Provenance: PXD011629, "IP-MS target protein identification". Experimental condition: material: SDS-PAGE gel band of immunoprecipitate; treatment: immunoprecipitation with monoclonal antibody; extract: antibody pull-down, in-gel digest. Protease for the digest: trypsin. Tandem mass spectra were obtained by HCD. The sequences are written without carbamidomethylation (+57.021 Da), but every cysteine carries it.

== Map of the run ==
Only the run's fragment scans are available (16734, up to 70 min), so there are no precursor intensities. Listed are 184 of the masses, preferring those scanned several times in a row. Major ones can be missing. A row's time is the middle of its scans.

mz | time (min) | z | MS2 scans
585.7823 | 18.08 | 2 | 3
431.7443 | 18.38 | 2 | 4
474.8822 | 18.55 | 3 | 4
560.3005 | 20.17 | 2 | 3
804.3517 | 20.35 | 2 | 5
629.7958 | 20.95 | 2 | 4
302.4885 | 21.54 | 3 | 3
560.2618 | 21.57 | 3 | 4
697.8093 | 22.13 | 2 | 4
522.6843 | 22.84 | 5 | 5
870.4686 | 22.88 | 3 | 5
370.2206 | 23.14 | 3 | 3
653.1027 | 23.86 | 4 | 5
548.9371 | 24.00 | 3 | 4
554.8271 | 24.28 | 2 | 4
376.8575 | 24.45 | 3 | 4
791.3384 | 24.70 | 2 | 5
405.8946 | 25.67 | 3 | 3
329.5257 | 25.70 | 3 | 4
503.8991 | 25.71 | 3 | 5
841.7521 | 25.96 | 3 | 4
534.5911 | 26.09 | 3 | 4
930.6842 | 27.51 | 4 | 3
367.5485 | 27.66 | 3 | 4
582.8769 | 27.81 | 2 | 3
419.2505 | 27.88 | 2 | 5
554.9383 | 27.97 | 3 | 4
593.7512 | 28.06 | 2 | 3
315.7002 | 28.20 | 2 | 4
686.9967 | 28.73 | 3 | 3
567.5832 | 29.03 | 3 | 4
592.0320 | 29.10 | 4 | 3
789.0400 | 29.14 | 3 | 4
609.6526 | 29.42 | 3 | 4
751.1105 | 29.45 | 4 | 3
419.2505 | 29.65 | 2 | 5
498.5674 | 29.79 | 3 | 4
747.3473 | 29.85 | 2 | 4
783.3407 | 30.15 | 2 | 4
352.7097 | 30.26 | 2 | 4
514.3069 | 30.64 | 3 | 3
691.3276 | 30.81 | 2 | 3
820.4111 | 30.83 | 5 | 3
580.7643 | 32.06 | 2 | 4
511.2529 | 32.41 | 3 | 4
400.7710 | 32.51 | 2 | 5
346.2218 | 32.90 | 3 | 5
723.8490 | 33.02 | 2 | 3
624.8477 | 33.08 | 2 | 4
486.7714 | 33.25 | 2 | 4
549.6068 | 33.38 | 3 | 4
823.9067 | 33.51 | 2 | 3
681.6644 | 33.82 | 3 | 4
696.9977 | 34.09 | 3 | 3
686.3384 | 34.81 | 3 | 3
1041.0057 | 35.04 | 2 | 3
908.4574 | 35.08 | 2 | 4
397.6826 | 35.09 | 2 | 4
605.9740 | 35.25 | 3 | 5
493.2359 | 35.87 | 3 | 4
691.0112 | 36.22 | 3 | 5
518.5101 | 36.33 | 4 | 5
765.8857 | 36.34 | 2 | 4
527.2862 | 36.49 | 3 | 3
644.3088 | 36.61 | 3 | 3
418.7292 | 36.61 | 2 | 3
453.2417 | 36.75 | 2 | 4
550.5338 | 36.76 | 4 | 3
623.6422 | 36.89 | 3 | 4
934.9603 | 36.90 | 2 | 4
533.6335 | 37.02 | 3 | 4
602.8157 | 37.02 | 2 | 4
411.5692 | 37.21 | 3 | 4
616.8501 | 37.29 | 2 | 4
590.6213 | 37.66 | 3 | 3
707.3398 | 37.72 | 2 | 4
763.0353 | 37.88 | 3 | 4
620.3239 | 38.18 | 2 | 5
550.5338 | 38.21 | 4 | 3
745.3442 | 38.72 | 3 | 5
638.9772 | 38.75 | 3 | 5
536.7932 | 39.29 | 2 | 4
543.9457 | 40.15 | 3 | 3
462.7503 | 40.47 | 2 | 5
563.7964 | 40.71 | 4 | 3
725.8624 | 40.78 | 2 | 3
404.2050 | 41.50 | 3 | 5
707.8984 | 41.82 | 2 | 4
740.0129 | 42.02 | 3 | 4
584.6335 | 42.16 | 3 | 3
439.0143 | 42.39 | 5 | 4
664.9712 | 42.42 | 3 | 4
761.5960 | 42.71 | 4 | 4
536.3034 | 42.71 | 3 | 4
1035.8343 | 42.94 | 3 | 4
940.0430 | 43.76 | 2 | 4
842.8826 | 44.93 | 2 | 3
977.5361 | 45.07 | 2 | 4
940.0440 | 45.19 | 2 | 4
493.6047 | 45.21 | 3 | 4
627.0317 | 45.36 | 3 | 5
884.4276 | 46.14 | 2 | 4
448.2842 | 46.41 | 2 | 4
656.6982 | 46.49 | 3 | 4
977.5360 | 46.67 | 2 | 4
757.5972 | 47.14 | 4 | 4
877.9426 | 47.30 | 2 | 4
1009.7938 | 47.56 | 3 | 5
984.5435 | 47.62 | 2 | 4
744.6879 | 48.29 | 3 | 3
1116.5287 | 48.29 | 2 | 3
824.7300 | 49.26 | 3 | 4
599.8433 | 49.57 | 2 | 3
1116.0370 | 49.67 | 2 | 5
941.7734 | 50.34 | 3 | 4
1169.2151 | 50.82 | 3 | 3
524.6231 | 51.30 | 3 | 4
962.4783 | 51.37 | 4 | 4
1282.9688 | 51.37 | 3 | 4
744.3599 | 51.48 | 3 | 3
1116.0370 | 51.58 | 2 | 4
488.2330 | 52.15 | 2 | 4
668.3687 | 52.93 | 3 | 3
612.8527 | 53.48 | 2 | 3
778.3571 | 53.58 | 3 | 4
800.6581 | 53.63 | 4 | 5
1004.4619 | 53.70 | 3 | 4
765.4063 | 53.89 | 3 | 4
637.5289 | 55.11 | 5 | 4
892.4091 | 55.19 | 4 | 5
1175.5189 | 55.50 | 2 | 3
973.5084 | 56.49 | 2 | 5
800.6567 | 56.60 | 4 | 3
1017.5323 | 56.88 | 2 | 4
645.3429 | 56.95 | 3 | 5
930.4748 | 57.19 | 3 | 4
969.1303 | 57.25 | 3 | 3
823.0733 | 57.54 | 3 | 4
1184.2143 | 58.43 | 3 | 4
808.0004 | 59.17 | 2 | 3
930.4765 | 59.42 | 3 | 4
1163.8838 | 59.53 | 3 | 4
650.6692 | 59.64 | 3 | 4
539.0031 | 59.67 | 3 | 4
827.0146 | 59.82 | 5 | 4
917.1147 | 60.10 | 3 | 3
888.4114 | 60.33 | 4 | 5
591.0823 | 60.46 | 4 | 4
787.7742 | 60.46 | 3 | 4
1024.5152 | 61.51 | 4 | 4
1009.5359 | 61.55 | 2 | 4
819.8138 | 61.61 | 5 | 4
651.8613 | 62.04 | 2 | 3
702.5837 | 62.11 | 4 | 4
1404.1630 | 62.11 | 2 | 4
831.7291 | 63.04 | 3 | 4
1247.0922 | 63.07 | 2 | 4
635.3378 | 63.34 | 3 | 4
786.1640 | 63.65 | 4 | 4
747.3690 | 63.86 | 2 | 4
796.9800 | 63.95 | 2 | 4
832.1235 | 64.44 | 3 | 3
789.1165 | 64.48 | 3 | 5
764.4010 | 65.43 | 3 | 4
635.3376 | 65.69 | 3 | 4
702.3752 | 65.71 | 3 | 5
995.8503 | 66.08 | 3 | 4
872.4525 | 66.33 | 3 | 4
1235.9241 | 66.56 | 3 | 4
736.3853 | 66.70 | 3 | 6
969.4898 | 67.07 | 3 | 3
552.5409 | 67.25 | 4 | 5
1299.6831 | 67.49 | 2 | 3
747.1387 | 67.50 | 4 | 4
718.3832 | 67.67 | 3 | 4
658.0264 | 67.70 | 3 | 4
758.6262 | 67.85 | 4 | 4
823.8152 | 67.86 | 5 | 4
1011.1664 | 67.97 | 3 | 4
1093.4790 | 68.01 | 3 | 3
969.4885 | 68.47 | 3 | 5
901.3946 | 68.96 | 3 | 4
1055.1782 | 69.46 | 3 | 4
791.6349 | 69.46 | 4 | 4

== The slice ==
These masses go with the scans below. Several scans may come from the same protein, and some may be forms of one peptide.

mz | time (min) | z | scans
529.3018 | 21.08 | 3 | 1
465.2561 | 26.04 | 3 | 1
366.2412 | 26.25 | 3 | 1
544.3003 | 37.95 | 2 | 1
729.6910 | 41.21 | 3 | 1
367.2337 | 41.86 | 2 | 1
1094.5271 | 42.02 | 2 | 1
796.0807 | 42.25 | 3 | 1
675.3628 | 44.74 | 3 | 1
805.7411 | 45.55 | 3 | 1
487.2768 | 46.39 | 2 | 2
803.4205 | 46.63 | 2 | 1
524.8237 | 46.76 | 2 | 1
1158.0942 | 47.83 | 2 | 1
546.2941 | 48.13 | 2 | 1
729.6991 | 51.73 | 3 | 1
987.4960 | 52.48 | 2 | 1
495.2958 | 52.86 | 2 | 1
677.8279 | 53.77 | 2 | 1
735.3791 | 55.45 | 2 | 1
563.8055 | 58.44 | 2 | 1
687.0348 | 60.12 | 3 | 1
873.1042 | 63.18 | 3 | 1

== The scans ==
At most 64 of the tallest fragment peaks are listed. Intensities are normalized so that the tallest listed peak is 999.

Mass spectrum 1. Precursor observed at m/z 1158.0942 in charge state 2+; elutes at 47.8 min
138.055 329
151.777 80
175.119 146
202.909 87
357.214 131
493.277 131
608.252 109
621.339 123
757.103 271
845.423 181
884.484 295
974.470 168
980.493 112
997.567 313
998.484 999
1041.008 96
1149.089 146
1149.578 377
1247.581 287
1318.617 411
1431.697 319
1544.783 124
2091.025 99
Match: KIDGQQTIIACIESHQFQAK (confidence 0.90)
Marked peaks:
mz,ion
1318.617,y11
1149.578,precursor-NH3++
1431.697,y12
997.567,b9
884.484,b8
1247.581,y10
845.423,y7
974.470,y8
1149.089,precursor-H2O++
493.277,y4
357.214,b3
1544.783,y13
621.339,y5
1041.008,b18-NH3++

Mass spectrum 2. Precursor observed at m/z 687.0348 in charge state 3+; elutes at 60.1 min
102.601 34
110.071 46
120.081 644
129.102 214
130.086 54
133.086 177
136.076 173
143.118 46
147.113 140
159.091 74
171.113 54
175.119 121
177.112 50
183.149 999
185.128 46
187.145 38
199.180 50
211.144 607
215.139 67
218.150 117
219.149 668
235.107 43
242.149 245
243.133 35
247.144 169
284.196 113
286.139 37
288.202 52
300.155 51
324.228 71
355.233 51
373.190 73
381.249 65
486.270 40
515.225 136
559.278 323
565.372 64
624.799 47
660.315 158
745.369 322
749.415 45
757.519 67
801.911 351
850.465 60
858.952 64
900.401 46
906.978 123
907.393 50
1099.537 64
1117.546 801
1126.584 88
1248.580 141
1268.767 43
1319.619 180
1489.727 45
Match: FVPIIGIAMPLSSRDDEAK (confidence 0.90)
Marked peaks:
mz,ion
183.149,int. PI-CO
1117.546,y10
219.149,a2
120.081,Imm-F
211.144,int. PI
801.911,y15++
559.278,y10++
745.369,y14++
242.149,int. GIA
129.102,y1-H2O
1319.619,y12
247.144,b2
660.315,y12++
1248.580,y11
147.113,y1
906.978,y17++
218.150,y2
284.196,int. IIG
373.190,int. GIAM
324.228,int. PII
381.249,int. PIIG
565.372,int. PIIGIA
1099.537,y10-H2O
171.113,int. IG
130.086,y1-NH3
355.233,int. IGIA
624.799,y11++
185.128,int. IA
143.118,int. IG-CO
1489.727,y14

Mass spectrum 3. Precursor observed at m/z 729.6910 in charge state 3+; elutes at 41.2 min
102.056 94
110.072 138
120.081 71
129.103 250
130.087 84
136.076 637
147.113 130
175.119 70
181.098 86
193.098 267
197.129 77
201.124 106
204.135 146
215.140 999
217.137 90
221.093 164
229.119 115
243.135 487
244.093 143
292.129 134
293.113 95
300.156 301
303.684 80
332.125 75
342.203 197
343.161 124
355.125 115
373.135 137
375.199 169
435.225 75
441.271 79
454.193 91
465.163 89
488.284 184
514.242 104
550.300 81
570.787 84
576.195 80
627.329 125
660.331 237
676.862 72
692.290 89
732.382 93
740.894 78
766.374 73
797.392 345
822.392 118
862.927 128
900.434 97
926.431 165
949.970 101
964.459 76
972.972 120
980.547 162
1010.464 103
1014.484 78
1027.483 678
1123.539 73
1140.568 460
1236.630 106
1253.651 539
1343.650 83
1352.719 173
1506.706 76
Match: IEGYEDQVLITEHGDLGNGK (confidence 0.99)
Marked peaks:
mz,ion
215.140,a2
1027.483,y10
136.076,Imm-Y
1253.651,y12
243.135,b2
1140.568,y11
797.392,y8
300.156,b3
193.098,int. GY-CO
129.103,y1-H2O
660.331,y7
488.284,y5
1352.719,y13
375.199,y4
926.431,y9
221.093,int. GY
204.135,y2
244.093,int. DQ
110.072,Imm-H
373.135,int. EDQ
147.113,y1
862.927,y16++
627.329,y12++
343.161,int. DQV
972.972,y18++
229.119,int. DL
355.125,int. EDQ-H2O
1236.630,y12-NH3
201.124,int. DL-CO
514.242,y10++
1010.464,y10-NH3
293.113,int. YE
102.056,Imm-E
732.382,y14-NH3++
465.163,int. GYED
570.787,y11++
130.087,y1-NH3
740.894,y14++
964.459,y18-NH3++
1123.539,y11-NH3
676.862,y13++

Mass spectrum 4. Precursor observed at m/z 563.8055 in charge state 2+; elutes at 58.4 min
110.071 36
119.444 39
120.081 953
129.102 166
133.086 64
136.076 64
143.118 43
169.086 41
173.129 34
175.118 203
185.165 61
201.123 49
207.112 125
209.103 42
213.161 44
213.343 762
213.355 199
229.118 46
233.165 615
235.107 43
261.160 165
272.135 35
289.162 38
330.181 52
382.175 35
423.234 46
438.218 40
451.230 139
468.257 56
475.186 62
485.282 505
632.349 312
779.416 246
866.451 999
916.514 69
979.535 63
Match: FLSFFPVNR (confidence 0.99)
Marked peaks:
mz,ion
866.451,y7
120.081,Imm-F
233.165,a2
485.282,y4
632.349,y5
779.416,y6
175.118,y1
261.160,b2
207.112,int. SF-CO
979.535,y8
468.257,y4-NH3
330.181,b3-H2O
201.123,int. LS
235.107,int. SF
289.162,y2
382.175,int. SFF
272.135,y2-NH3
173.129,int. LS-CO

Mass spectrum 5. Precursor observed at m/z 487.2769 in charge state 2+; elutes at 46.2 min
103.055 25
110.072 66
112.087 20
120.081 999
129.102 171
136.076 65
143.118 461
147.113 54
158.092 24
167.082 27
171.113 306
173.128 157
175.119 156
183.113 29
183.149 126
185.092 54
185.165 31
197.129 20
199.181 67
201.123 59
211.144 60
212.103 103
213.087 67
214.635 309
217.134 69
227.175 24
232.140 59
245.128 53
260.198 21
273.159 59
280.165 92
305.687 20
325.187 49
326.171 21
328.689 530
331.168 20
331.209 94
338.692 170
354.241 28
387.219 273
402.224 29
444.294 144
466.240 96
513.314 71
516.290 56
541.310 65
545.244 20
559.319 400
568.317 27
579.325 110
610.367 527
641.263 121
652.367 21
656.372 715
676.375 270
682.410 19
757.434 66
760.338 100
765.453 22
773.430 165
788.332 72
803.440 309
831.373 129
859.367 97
Match: SIPPLFSGR (confidence 0.99)
Marked peaks:
mz,ion
120.081,Imm-F
387.219,y7++
676.375,y6
338.692,y6++
773.430,y7
173.128,a2
175.119,y1
579.325,y5
466.240,y4
280.165,b3-H2O
232.140,y2
201.123,b2
183.113,b2-H2O
158.092,y1-NH3
112.087,Imm-R-NH3

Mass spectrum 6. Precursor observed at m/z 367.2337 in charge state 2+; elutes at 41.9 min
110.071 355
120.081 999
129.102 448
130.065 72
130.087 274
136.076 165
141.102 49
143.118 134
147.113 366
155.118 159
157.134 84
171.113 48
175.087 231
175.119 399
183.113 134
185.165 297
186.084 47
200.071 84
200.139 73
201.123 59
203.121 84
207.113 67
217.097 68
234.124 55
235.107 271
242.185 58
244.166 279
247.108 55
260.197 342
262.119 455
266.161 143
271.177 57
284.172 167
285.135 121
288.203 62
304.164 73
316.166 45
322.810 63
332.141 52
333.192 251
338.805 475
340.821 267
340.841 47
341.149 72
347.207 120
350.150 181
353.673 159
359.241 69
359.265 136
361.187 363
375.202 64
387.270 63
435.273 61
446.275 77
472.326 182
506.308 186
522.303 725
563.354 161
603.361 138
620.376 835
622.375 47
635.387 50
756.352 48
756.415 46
Match: LGGFVLK (confidence 0.98)
Marked peaks:
mz,ion
120.081,Imm-F
620.376,y6
262.119,int. GGF
129.102,y1-H2O
147.113,y1
361.187,int. GGFV
260.197,y2
130.087,y1-NH3
563.354,y5
359.265,y3
143.118,a2
347.207,a4
200.139,a3
304.164,int. GFV
375.202,b4
242.185,y2-H2O
171.113,b2

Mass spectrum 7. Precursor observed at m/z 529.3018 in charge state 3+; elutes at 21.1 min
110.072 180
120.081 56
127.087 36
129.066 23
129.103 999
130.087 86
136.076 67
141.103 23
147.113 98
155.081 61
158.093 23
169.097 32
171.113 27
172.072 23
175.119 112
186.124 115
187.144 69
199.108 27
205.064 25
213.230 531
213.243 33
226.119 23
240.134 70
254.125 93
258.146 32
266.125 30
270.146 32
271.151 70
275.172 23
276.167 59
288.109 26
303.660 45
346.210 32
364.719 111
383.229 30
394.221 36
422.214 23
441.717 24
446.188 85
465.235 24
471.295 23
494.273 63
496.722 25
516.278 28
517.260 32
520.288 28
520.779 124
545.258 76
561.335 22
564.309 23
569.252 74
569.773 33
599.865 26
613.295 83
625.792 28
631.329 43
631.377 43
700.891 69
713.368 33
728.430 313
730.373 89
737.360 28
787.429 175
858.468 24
Match: GKSDKDVKPTALAQK (confidence 0.99)
Marked peaks:
mz,ion
129.103,y1-H2O
728.430,y7
186.124,b2
364.719,y7++
147.113,y1
730.373,b7
130.087,y1-NH3
446.188,int. SDKD
613.295,b6-H2O
700.891,y13++
631.377,y6
258.146,y2-NH3
169.097,b2-NH3
270.146,int. PTA
346.210,y3
383.229,int. PTAL
516.278,b5
599.865,y11++
858.468,b8
275.172,y2
471.295,int. KDVK
564.309,b11++

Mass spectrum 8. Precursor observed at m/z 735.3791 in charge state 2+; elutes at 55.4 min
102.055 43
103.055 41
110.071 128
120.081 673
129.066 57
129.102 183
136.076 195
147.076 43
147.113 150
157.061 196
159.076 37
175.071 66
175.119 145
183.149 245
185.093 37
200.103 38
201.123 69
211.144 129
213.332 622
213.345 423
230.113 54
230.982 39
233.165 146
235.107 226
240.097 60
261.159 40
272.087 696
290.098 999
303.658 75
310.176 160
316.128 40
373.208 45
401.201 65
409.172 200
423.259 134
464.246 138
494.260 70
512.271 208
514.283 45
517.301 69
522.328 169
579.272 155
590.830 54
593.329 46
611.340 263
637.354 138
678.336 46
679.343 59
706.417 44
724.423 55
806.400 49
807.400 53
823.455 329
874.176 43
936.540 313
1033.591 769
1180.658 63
Match: SSDFPLSVDVIYK (confidence 0.99)
Marked peaks:
mz,ion
290.098,b3
1033.591,y9
272.087,b3-H2O
120.081,Imm-F
823.455,y7
936.540,y8
611.340,int. PLSVDV
183.149,int. PL-CO
512.271,int. PLSVD
157.061,b2-H2O
136.076,Imm-Y
129.102,y1-H2O
522.328,y4
310.176,y2
147.113,y1
637.354,y5
423.259,y3
211.144,int. PL
201.123,int. LS
517.301,y9++
175.071,b2
401.201,int. SVDV
1180.658,y10
590.830,y10++
147.076,a2
Likely also present: FLEQQNQVLQTKWELLQQVDTSTR [z=4] - y1 175.119, b2 261.159, y4 464.246, y5 579.272, y6 678.336, y7 806.400

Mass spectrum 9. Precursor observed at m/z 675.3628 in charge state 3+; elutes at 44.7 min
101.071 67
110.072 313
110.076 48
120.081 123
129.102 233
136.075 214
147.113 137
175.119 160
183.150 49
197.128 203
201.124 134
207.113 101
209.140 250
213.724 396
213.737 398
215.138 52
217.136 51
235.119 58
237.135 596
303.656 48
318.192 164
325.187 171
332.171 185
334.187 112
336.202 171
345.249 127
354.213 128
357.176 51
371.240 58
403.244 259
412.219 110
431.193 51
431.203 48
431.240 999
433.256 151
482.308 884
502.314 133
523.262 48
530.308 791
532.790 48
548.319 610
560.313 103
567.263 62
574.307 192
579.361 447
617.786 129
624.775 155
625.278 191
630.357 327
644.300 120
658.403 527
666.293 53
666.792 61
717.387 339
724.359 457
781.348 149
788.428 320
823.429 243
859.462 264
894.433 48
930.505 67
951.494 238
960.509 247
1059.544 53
Match: VPGNVDAAVQLTAASGTTPVR (confidence 0.99)
Marked peaks:
mz,ion
724.359,b8
717.387,y7
630.357,y6
788.428,y8
859.462,y9
960.509,y10
823.429,b9
951.494,b10
197.128,b2
175.119,y1
354.213,y3-NH3
101.071,Imm-Q
371.240,y3
357.176,int. VDAA

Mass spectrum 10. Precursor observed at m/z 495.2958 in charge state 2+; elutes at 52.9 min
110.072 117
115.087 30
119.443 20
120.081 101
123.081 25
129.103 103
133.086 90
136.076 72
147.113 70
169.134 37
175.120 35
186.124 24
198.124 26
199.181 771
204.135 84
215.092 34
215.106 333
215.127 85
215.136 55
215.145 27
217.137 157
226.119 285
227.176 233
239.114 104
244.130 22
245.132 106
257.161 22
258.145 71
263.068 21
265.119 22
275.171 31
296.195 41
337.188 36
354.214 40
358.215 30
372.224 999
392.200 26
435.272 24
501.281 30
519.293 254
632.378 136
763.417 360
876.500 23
Match: LIMLFPQK (confidence 0.99)
Marked peaks:
mz,ion
372.224,y3
199.181,a2
763.417,y6
226.119,int. PQ
519.293,y4
227.176,b2
217.137,int. IM-CO
632.378,y5
245.132,int. IM
129.103,y1-H2O
120.081,Imm-F
258.145,y2-NH3
147.113,y1
354.214,y3-H2O
275.171,y2
358.215,b3
501.281,y4-H2O
392.200,int. MLF
198.124,int. PQ-CO
876.500,y7
257.161,y2-H2O

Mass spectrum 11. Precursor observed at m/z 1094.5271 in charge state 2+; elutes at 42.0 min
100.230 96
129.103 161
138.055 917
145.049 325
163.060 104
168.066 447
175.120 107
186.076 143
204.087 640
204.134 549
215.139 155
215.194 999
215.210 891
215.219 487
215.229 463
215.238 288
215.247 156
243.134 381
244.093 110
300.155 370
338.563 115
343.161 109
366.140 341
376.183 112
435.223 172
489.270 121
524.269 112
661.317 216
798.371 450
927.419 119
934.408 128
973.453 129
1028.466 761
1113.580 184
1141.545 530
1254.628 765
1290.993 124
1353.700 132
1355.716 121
Relative to scan 3, the neutral mass is about 0.99 Da heavier. The peaks in common include scan 3's b2, b3 and y2. Shifted by that mass: that scan's y4 to 376.183, y5 to 489.270, y7 to 661.317, y8 to 798.371, y9 to 927.419.
Match: IEGYEDQVLITEHGDLGN(deam)GK (confidence 0.98)
Marked peaks:
mz,ion
1254.628,y12
1028.466,y10
204.134,y2
1141.545,y11
798.371,y8
243.134,b2
300.155,b3
661.317,y7
129.103,y1-H2O
215.139,a2
1353.700,y13
973.453,y18++
934.408,b8
489.270,y5
927.419,y9
376.183,y4
343.161,int. DQV

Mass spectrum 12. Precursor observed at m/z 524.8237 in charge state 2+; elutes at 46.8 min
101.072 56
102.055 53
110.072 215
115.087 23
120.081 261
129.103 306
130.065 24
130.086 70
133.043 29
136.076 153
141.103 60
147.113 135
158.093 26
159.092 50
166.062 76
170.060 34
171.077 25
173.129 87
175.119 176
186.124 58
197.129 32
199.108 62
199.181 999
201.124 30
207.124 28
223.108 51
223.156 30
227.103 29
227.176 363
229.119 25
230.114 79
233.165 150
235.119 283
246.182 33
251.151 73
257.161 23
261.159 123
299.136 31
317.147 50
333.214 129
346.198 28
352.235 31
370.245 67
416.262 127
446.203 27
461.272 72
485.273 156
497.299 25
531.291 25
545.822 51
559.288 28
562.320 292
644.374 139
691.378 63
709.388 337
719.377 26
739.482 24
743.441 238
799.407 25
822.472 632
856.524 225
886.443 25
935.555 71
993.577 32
Match: LIIFTQSVK (confidence 0.99)
Marked peaks:
mz,ion
199.181,a2
822.472,y7
227.176,b2
709.388,y6
129.103,y1-H2O
562.320,y5
120.081,Imm-F
233.165,int. IF-CO
147.113,y1
333.214,y3
261.159,int. IF
230.114,int. TQ
461.272,y4
935.555,y8
130.086,y1-NH3
691.378,y6-H2O
101.072,Imm-Q
317.147,int. TQS
246.182,y2
299.136,int. TQS-H2O
Likely also present: AGKLDPHLVLDQLR [z=3] - y1 175.119, b3 257.161, b4 370.245, y3 416.262, b5 485.273, y4 531.291, y5 644.374, y6 743.441, y7 856.524

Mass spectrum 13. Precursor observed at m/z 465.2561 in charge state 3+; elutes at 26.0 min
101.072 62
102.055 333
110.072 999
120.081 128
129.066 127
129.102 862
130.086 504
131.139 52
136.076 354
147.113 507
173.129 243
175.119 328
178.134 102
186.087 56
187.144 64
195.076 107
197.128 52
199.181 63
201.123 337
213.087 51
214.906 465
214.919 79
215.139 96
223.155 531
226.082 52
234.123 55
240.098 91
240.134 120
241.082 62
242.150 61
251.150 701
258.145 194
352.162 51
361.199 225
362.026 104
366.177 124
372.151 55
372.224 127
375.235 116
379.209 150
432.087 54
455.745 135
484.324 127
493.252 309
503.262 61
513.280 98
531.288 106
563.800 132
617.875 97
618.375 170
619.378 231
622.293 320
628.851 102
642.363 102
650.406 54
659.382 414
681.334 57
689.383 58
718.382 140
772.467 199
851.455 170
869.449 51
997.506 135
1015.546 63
Match: HLQNEINRLEK (confidence 0.99)
Marked peaks:
mz,ion
110.072,Imm-H
129.102,y1-H2O
251.150,b2
223.155,a2
147.113,y1
130.086,y1-NH3
659.382,y5
102.055,Imm-E
622.293,b5
493.252,b4
361.199,b3-H2O
772.467,y6
258.145,y2-H2O
379.209,b3
563.800,y9-NH3++
628.851,y10++
642.363,y5-NH3
513.280,int. EINR
1015.546,y8
101.072,Imm-Q
242.150,int. LQ
503.262,b8++
372.151,int. QNE

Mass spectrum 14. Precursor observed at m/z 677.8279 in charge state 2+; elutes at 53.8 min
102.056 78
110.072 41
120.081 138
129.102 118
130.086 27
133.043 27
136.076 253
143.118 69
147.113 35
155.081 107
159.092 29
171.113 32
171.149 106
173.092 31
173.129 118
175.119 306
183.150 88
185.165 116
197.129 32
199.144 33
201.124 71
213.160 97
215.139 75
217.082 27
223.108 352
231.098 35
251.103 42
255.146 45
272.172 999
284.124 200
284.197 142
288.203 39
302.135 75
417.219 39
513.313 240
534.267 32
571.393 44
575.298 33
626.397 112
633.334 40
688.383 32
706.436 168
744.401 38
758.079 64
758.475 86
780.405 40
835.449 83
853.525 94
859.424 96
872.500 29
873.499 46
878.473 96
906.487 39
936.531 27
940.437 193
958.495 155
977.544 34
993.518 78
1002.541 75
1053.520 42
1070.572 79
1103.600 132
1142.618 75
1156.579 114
Match: ATEICFVFDPR (confidence 0.99)
Marked peaks:
mz,ion
272.172,y2
175.119,y1
284.124,b3-H2O
940.437,y7
120.081,Imm-F
155.081,b2-H2O
102.056,Imm-E
302.135,b3
255.146,y2-NH3
1053.520,y8
780.405,y6
633.334,y5
534.267,y4
173.092,b2
133.043,Imm-C(cam)
Likely also present: LVAIVDVIDQNR [z=2] - b2 213.160, b3 284.197, y3 417.219, y6 744.401, y7 859.424, y8 958.495, y10 1142.618

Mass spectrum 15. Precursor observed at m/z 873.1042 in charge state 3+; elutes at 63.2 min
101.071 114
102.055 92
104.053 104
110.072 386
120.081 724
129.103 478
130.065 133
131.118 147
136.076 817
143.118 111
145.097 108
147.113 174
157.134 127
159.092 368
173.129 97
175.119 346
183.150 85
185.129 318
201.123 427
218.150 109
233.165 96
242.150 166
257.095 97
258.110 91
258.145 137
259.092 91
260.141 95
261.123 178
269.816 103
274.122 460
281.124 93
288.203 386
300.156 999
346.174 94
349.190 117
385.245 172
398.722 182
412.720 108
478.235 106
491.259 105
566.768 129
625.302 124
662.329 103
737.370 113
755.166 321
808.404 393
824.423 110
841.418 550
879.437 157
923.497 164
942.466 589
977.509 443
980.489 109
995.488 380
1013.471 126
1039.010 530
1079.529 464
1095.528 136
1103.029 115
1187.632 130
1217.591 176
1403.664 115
Match: IADLQSPLFRGPDDDPAALFEMAK (confidence 0.90)
Marked peaks:
mz,ion
300.156,b3
120.081,Imm-F
1039.010,y19++
129.103,y1-H2O
977.509,y9
201.123,y2-NH3
995.488,y18++
185.129,b2
147.113,y1
157.134,a2
625.302,y5
349.190,y3
1103.029,y20++
101.071,Imm-Q
218.150,y2
478.235,y4
104.053,Imm-M
102.055,Imm-E

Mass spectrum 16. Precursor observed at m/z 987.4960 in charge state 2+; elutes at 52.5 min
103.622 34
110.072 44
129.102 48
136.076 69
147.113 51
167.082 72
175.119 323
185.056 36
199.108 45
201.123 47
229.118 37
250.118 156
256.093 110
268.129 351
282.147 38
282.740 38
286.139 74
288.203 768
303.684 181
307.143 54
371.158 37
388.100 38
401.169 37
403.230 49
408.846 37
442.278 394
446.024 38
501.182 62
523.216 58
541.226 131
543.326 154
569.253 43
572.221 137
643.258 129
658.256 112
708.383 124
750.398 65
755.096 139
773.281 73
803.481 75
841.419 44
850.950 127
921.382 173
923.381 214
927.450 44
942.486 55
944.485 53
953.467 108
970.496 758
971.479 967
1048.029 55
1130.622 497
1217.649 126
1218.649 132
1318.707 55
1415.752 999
Match: DSAPSTPTSPTEFLTPGLR (confidence 0.99)
Marked peaks:
mz,ion
1415.752,y13
288.203,y2
1130.622,y10
442.278,y4
268.129,int. PST-H2O
175.119,y1
543.326,y5
1218.649,y11 iso1
541.226,b6-H2O
850.950,y16++
1217.649,y11
708.383,y13++
256.093,b3-H2O
803.481,y7
286.139,int. PST
750.398,y14-NH3++
1318.707,y12
199.108,int. TP
371.158,b4
185.056,b2-H2O

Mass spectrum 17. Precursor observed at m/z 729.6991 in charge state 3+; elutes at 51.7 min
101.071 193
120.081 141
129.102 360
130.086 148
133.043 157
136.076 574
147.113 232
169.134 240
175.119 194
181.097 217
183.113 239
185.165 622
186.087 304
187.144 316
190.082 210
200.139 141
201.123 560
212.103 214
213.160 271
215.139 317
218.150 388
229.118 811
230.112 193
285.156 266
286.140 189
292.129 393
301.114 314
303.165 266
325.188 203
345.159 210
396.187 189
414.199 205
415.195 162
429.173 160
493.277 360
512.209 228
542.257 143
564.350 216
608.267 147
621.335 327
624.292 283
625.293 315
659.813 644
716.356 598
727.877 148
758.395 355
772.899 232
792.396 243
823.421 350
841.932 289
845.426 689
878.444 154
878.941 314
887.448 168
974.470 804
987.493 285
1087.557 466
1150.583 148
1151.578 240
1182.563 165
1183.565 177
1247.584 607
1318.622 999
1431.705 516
Against scan 1, this peptide measures about 128.10 Da lighter. Shared peaks include that scan's y4, y5, y7, y8, y10, y11 and y12. Moved by the same mass: scan 1's b3 to 229.118 (b2 here).
Match: IDGQQTIIACIESHQFQAK (confidence 0.99)
Marked peaks:
mz,ion
1318.622,y11
229.118,b2
974.470,y8
845.426,y7
659.813,y11++
1247.584,y10
716.356,y12++
201.123,a2
1431.705,y12
1087.557,y9
218.150,y2
129.102,y1-H2O
493.277,y4
758.395,y6
823.421,y14++
621.335,y5
215.139,int. TI
187.144,int. TI-CO
625.293,b6-H2O
301.114,int. DGQ
878.941,y15-NH3++
186.087,int. GQ
624.292,y10++
147.113,y1
772.899,y13++
212.103,int. QT-H2O
345.159,int. IAC
414.199,b4
101.071,Imm-Q
230.112,int. QT
396.187,b4-H2O
286.140,b3
887.448,y15++
415.195,int. GQQT
429.173,int. DGQQ
133.043,Imm-C(cam)
878.444,y15-H2O++
130.086,y1-NH3
542.257,b5
120.081,Imm-F
200.139,y2-H2O

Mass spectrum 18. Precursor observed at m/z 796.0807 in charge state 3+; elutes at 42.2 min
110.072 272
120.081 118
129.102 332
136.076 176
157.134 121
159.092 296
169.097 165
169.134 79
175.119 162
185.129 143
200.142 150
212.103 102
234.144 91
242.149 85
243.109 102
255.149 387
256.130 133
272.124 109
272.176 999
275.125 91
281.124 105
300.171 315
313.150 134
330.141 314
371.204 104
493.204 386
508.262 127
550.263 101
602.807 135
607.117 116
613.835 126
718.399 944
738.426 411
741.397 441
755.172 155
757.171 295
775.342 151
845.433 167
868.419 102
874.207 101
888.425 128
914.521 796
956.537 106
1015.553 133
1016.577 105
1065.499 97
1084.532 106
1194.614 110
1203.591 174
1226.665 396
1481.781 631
Match: WLYSNQIPASPNTPVPIHHSK (confidence 0.99)
Marked peaks:
mz,ion
272.176,a2
718.399,y6
914.521,y8
1481.781,y14
741.397,y14++
1226.665,y11
493.204,int. YSNQ
129.102,y1-H2O
300.171,b2
330.141,int. SNQ
159.092,Imm-W
110.072,Imm-H
136.076,Imm-Y
169.097,int. PA
775.342,b6-NH3
313.150,int. PNT
256.130,int. PAS
888.425,b7-NH3
508.262,y4
613.835,y11++
371.204,y3
212.103,int. PN
243.109,int. NQ
550.263,b4
275.125,int. HH
234.144,y2
242.149,int. QI

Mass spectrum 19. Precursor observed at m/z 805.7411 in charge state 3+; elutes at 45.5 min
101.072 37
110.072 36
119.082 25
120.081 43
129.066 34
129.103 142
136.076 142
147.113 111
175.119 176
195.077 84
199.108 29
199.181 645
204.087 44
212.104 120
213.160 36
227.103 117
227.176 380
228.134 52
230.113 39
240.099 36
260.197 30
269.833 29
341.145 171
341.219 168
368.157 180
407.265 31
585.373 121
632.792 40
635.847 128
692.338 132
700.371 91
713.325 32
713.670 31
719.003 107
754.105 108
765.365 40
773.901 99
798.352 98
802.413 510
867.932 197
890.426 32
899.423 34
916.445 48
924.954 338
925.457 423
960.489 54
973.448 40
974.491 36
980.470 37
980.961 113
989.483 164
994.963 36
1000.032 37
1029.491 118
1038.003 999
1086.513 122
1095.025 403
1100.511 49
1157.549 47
Match: LINPENMGFEQSGQREPLTVR (confidence 0.99)
Marked peaks:
mz,ion
1038.003,y18++
199.181,a2
802.413,y14++
925.457,y16++ iso1
1095.025,y19++
227.176,b2
924.954,y16++
867.932,y15++
175.119,y1
341.145,int. NPE
341.219,b3
989.483,y17++
692.338,y18+++
635.847,y11++
1086.513,y19-NH3++
585.373,y5
212.104,int. NP
1029.491,y18-NH3++
227.103,int. PE
980.961,y17-NH3++
773.901,y13++
700.371,y12++
228.134,int. IN
916.445,y16-NH3++
120.081,Imm-F
980.470,y17-H2O++
101.072,Imm-Q
199.108,int. PE-CO

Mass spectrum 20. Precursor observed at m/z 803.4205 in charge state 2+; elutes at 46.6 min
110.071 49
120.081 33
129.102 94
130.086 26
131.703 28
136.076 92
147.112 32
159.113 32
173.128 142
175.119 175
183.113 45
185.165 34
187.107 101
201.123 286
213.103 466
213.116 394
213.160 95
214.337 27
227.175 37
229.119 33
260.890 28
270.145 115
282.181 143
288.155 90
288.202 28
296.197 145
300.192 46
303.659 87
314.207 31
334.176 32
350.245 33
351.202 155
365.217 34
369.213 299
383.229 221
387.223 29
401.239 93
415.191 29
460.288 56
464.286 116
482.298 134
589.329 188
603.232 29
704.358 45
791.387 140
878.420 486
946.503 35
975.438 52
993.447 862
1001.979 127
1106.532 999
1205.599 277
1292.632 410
Match: LSISVIDSSDEATIR (confidence 0.99)
Marked peaks:
mz,ion
1106.532,y10
993.447,y9
878.420,y8
1292.632,y12
201.123,b2
1205.599,y11
383.229,b4-H2O
589.329,y5
175.119,y1
296.197,b3-H2O
282.181,int. ISV-H2O
173.128,a2
791.387,y7
482.298,b5-H2O
270.145,int. SIS-H2O
187.107,int. SV
213.160,int. VI
401.239,b4
288.155,int. SIS
460.288,y4
975.438,y9-H2O
300.192,int. ISV
183.113,b2-H2O
704.358,y6
185.165,int. VI-CO
229.119,int. ID
159.113,int. SV-CO
314.207,b3
387.223,int. SISV
288.202,y2

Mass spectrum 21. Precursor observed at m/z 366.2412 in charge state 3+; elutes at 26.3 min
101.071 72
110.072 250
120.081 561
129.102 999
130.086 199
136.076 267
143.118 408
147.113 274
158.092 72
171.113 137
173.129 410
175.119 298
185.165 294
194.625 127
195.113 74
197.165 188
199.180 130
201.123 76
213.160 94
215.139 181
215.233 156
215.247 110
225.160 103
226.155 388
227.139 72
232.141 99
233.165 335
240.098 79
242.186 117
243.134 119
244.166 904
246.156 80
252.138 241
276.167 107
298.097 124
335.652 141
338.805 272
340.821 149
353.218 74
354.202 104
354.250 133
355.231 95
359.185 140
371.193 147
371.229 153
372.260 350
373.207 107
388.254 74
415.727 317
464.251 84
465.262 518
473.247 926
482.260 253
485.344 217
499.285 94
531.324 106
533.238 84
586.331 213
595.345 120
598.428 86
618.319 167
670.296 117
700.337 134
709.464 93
Match: KLEQLIKPK (confidence 0.99)
Marked peaks:
mz,ion
129.102,y1-H2O
244.166,y2
226.155,y2-H2O
372.260,y3
147.113,y1
482.260,b4-NH3
485.344,y4
130.086,y1-NH3
371.229,b3
371.193,int. LEQ
354.250,y3-H2O
595.345,b5-NH3
242.186,b2
354.202,b3-NH3
225.160,b2-NH3
355.231,y3-NH3
499.285,b4
709.464,y6-NH3
598.428,y5
353.218,b3-H2O
227.139,y2-NH3
101.071,Imm-Q

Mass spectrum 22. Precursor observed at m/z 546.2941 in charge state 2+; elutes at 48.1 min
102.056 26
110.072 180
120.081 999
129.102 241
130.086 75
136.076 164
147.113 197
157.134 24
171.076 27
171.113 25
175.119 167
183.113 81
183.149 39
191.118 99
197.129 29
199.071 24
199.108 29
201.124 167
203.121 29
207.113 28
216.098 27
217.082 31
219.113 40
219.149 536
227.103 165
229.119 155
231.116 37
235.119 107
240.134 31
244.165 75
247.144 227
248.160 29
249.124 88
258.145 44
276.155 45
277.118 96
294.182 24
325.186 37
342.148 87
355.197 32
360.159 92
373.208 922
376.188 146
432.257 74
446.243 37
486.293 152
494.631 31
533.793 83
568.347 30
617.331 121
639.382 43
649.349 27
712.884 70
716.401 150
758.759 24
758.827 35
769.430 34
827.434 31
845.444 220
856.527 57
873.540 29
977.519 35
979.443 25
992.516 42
Match: VFEVMLPEK (confidence 0.99)
Marked peaks:
mz,ion
120.081,Imm-F
373.208,y3
219.149,a2
129.102,y1-H2O
247.144,b2
845.444,y7
147.113,y1
201.124,int. EV-CO
227.103,int. PE
229.119,int. EV
486.293,y4
716.401,y6
376.188,b3
617.331,y5
277.118,int. FE
360.159,int. EVM
249.124,int. FE-CO
342.148,int. EVM-H2O
130.086,y1-NH3
276.155,y2
258.145,y2-H2O
992.516,y8
231.116,int. VM
355.197,y3-H2O
827.434,y7-H2O
203.121,int. VM-CO
199.108,int. PE-CO
102.056,Imm-E

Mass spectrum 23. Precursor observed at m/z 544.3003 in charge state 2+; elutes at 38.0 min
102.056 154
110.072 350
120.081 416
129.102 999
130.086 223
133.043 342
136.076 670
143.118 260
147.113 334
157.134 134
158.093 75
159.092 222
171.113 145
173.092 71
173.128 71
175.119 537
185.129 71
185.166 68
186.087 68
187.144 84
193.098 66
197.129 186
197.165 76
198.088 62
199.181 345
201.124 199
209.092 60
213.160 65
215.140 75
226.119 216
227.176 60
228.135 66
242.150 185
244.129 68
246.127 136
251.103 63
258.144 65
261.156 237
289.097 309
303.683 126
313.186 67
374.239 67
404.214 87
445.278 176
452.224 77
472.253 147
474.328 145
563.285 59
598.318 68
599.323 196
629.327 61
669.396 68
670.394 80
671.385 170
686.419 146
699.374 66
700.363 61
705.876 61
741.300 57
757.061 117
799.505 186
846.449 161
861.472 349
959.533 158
Match: AGCIQLALNK (confidence 0.99)
Marked peaks:
mz,ion
129.102,y1-H2O
133.043,Imm-C(cam)
147.113,y1
289.097,b3
261.156,y2
130.086,y1-NH3
799.505,y7
445.278,y4
959.533,y8
686.419,y6
244.129,y2-NH3
669.396,y6-NH3
374.239,y3

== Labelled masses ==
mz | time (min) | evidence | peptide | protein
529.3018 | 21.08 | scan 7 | GKSDKDVKPTALAQK | SACS
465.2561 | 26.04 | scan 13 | HLQNEINRLEK | SACS
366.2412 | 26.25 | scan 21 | KLEQLIKPK | SACS
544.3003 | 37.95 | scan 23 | AGCIQLALNK | SACS
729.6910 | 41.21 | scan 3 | IEGYEDQVLITEHGDLGNGK | CAPZA2
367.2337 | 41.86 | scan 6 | LGGFVLK | SACS
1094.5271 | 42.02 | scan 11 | IEGYEDQVLITEHGDLGN(deam)GK | CAPZA2
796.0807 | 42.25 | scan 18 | WLYSNQIPASPNTPVPIHHSK | SACS
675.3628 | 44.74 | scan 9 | VPGNVDAAVQLTAASGTTPVR | SACS
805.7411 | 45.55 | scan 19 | LINPENMGFEQSGQREPLTVR | SACS
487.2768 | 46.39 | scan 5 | SIPPLFSGR | SACS
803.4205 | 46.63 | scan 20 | LSISVIDSSDEATIR | SACS
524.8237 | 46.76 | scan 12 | LIIFTQSVK | SACS
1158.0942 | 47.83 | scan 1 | KIDGQQTIIACIESHQFQAK | CAPZA2
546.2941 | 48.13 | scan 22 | VFEVMLPEK | SACS
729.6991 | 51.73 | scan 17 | IDGQQTIIACIESHQFQAK | CAPZA2
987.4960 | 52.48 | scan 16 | DSAPSTPTSPTEFLTPGLR | SACS
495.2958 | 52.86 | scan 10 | LIMLFPQK | SACS
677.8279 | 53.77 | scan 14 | ATEICFVFDPR | SACS
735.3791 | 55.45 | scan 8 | SSDFPLSVDVIYK | SACS
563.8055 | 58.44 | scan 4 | FLSFFPVNR | SACS
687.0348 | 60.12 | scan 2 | FVPIIGIAMPLSSRDDEAK | SACS
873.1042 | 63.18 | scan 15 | IADLQSPLFRGPDDDPAALFEMAK | SACS

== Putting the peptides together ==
- Scans 1, 3, 11 and 17: 3 peptides of F-actin-capping protein subunit alpha-2 (CAPZA2, P47755, Homo sapiens). These scans cover residues 67-86 and 147-166 of its 286 residues.
- Scans 2, 4, 5, 6, 7, 8, 9, 10, 12, 13, 14, 15, 16, 18, 19, 20, 21, 22 and 23: 19 peptides of Sacsin (SACS, Q9NZJ4, Homo sapiens). These scans cover residues 416-434, 521-533, 604-624, 847-853, 962-976, 1365-1385, 1443-1463, 1683-1691, 1774-1797, 2558-2568, 2959-2967, 3327-3336, 3547-3555, 3565-3573, 3961-3968, 4256-4283, 4354-4364 and 4494-4508 of its 4579 residues.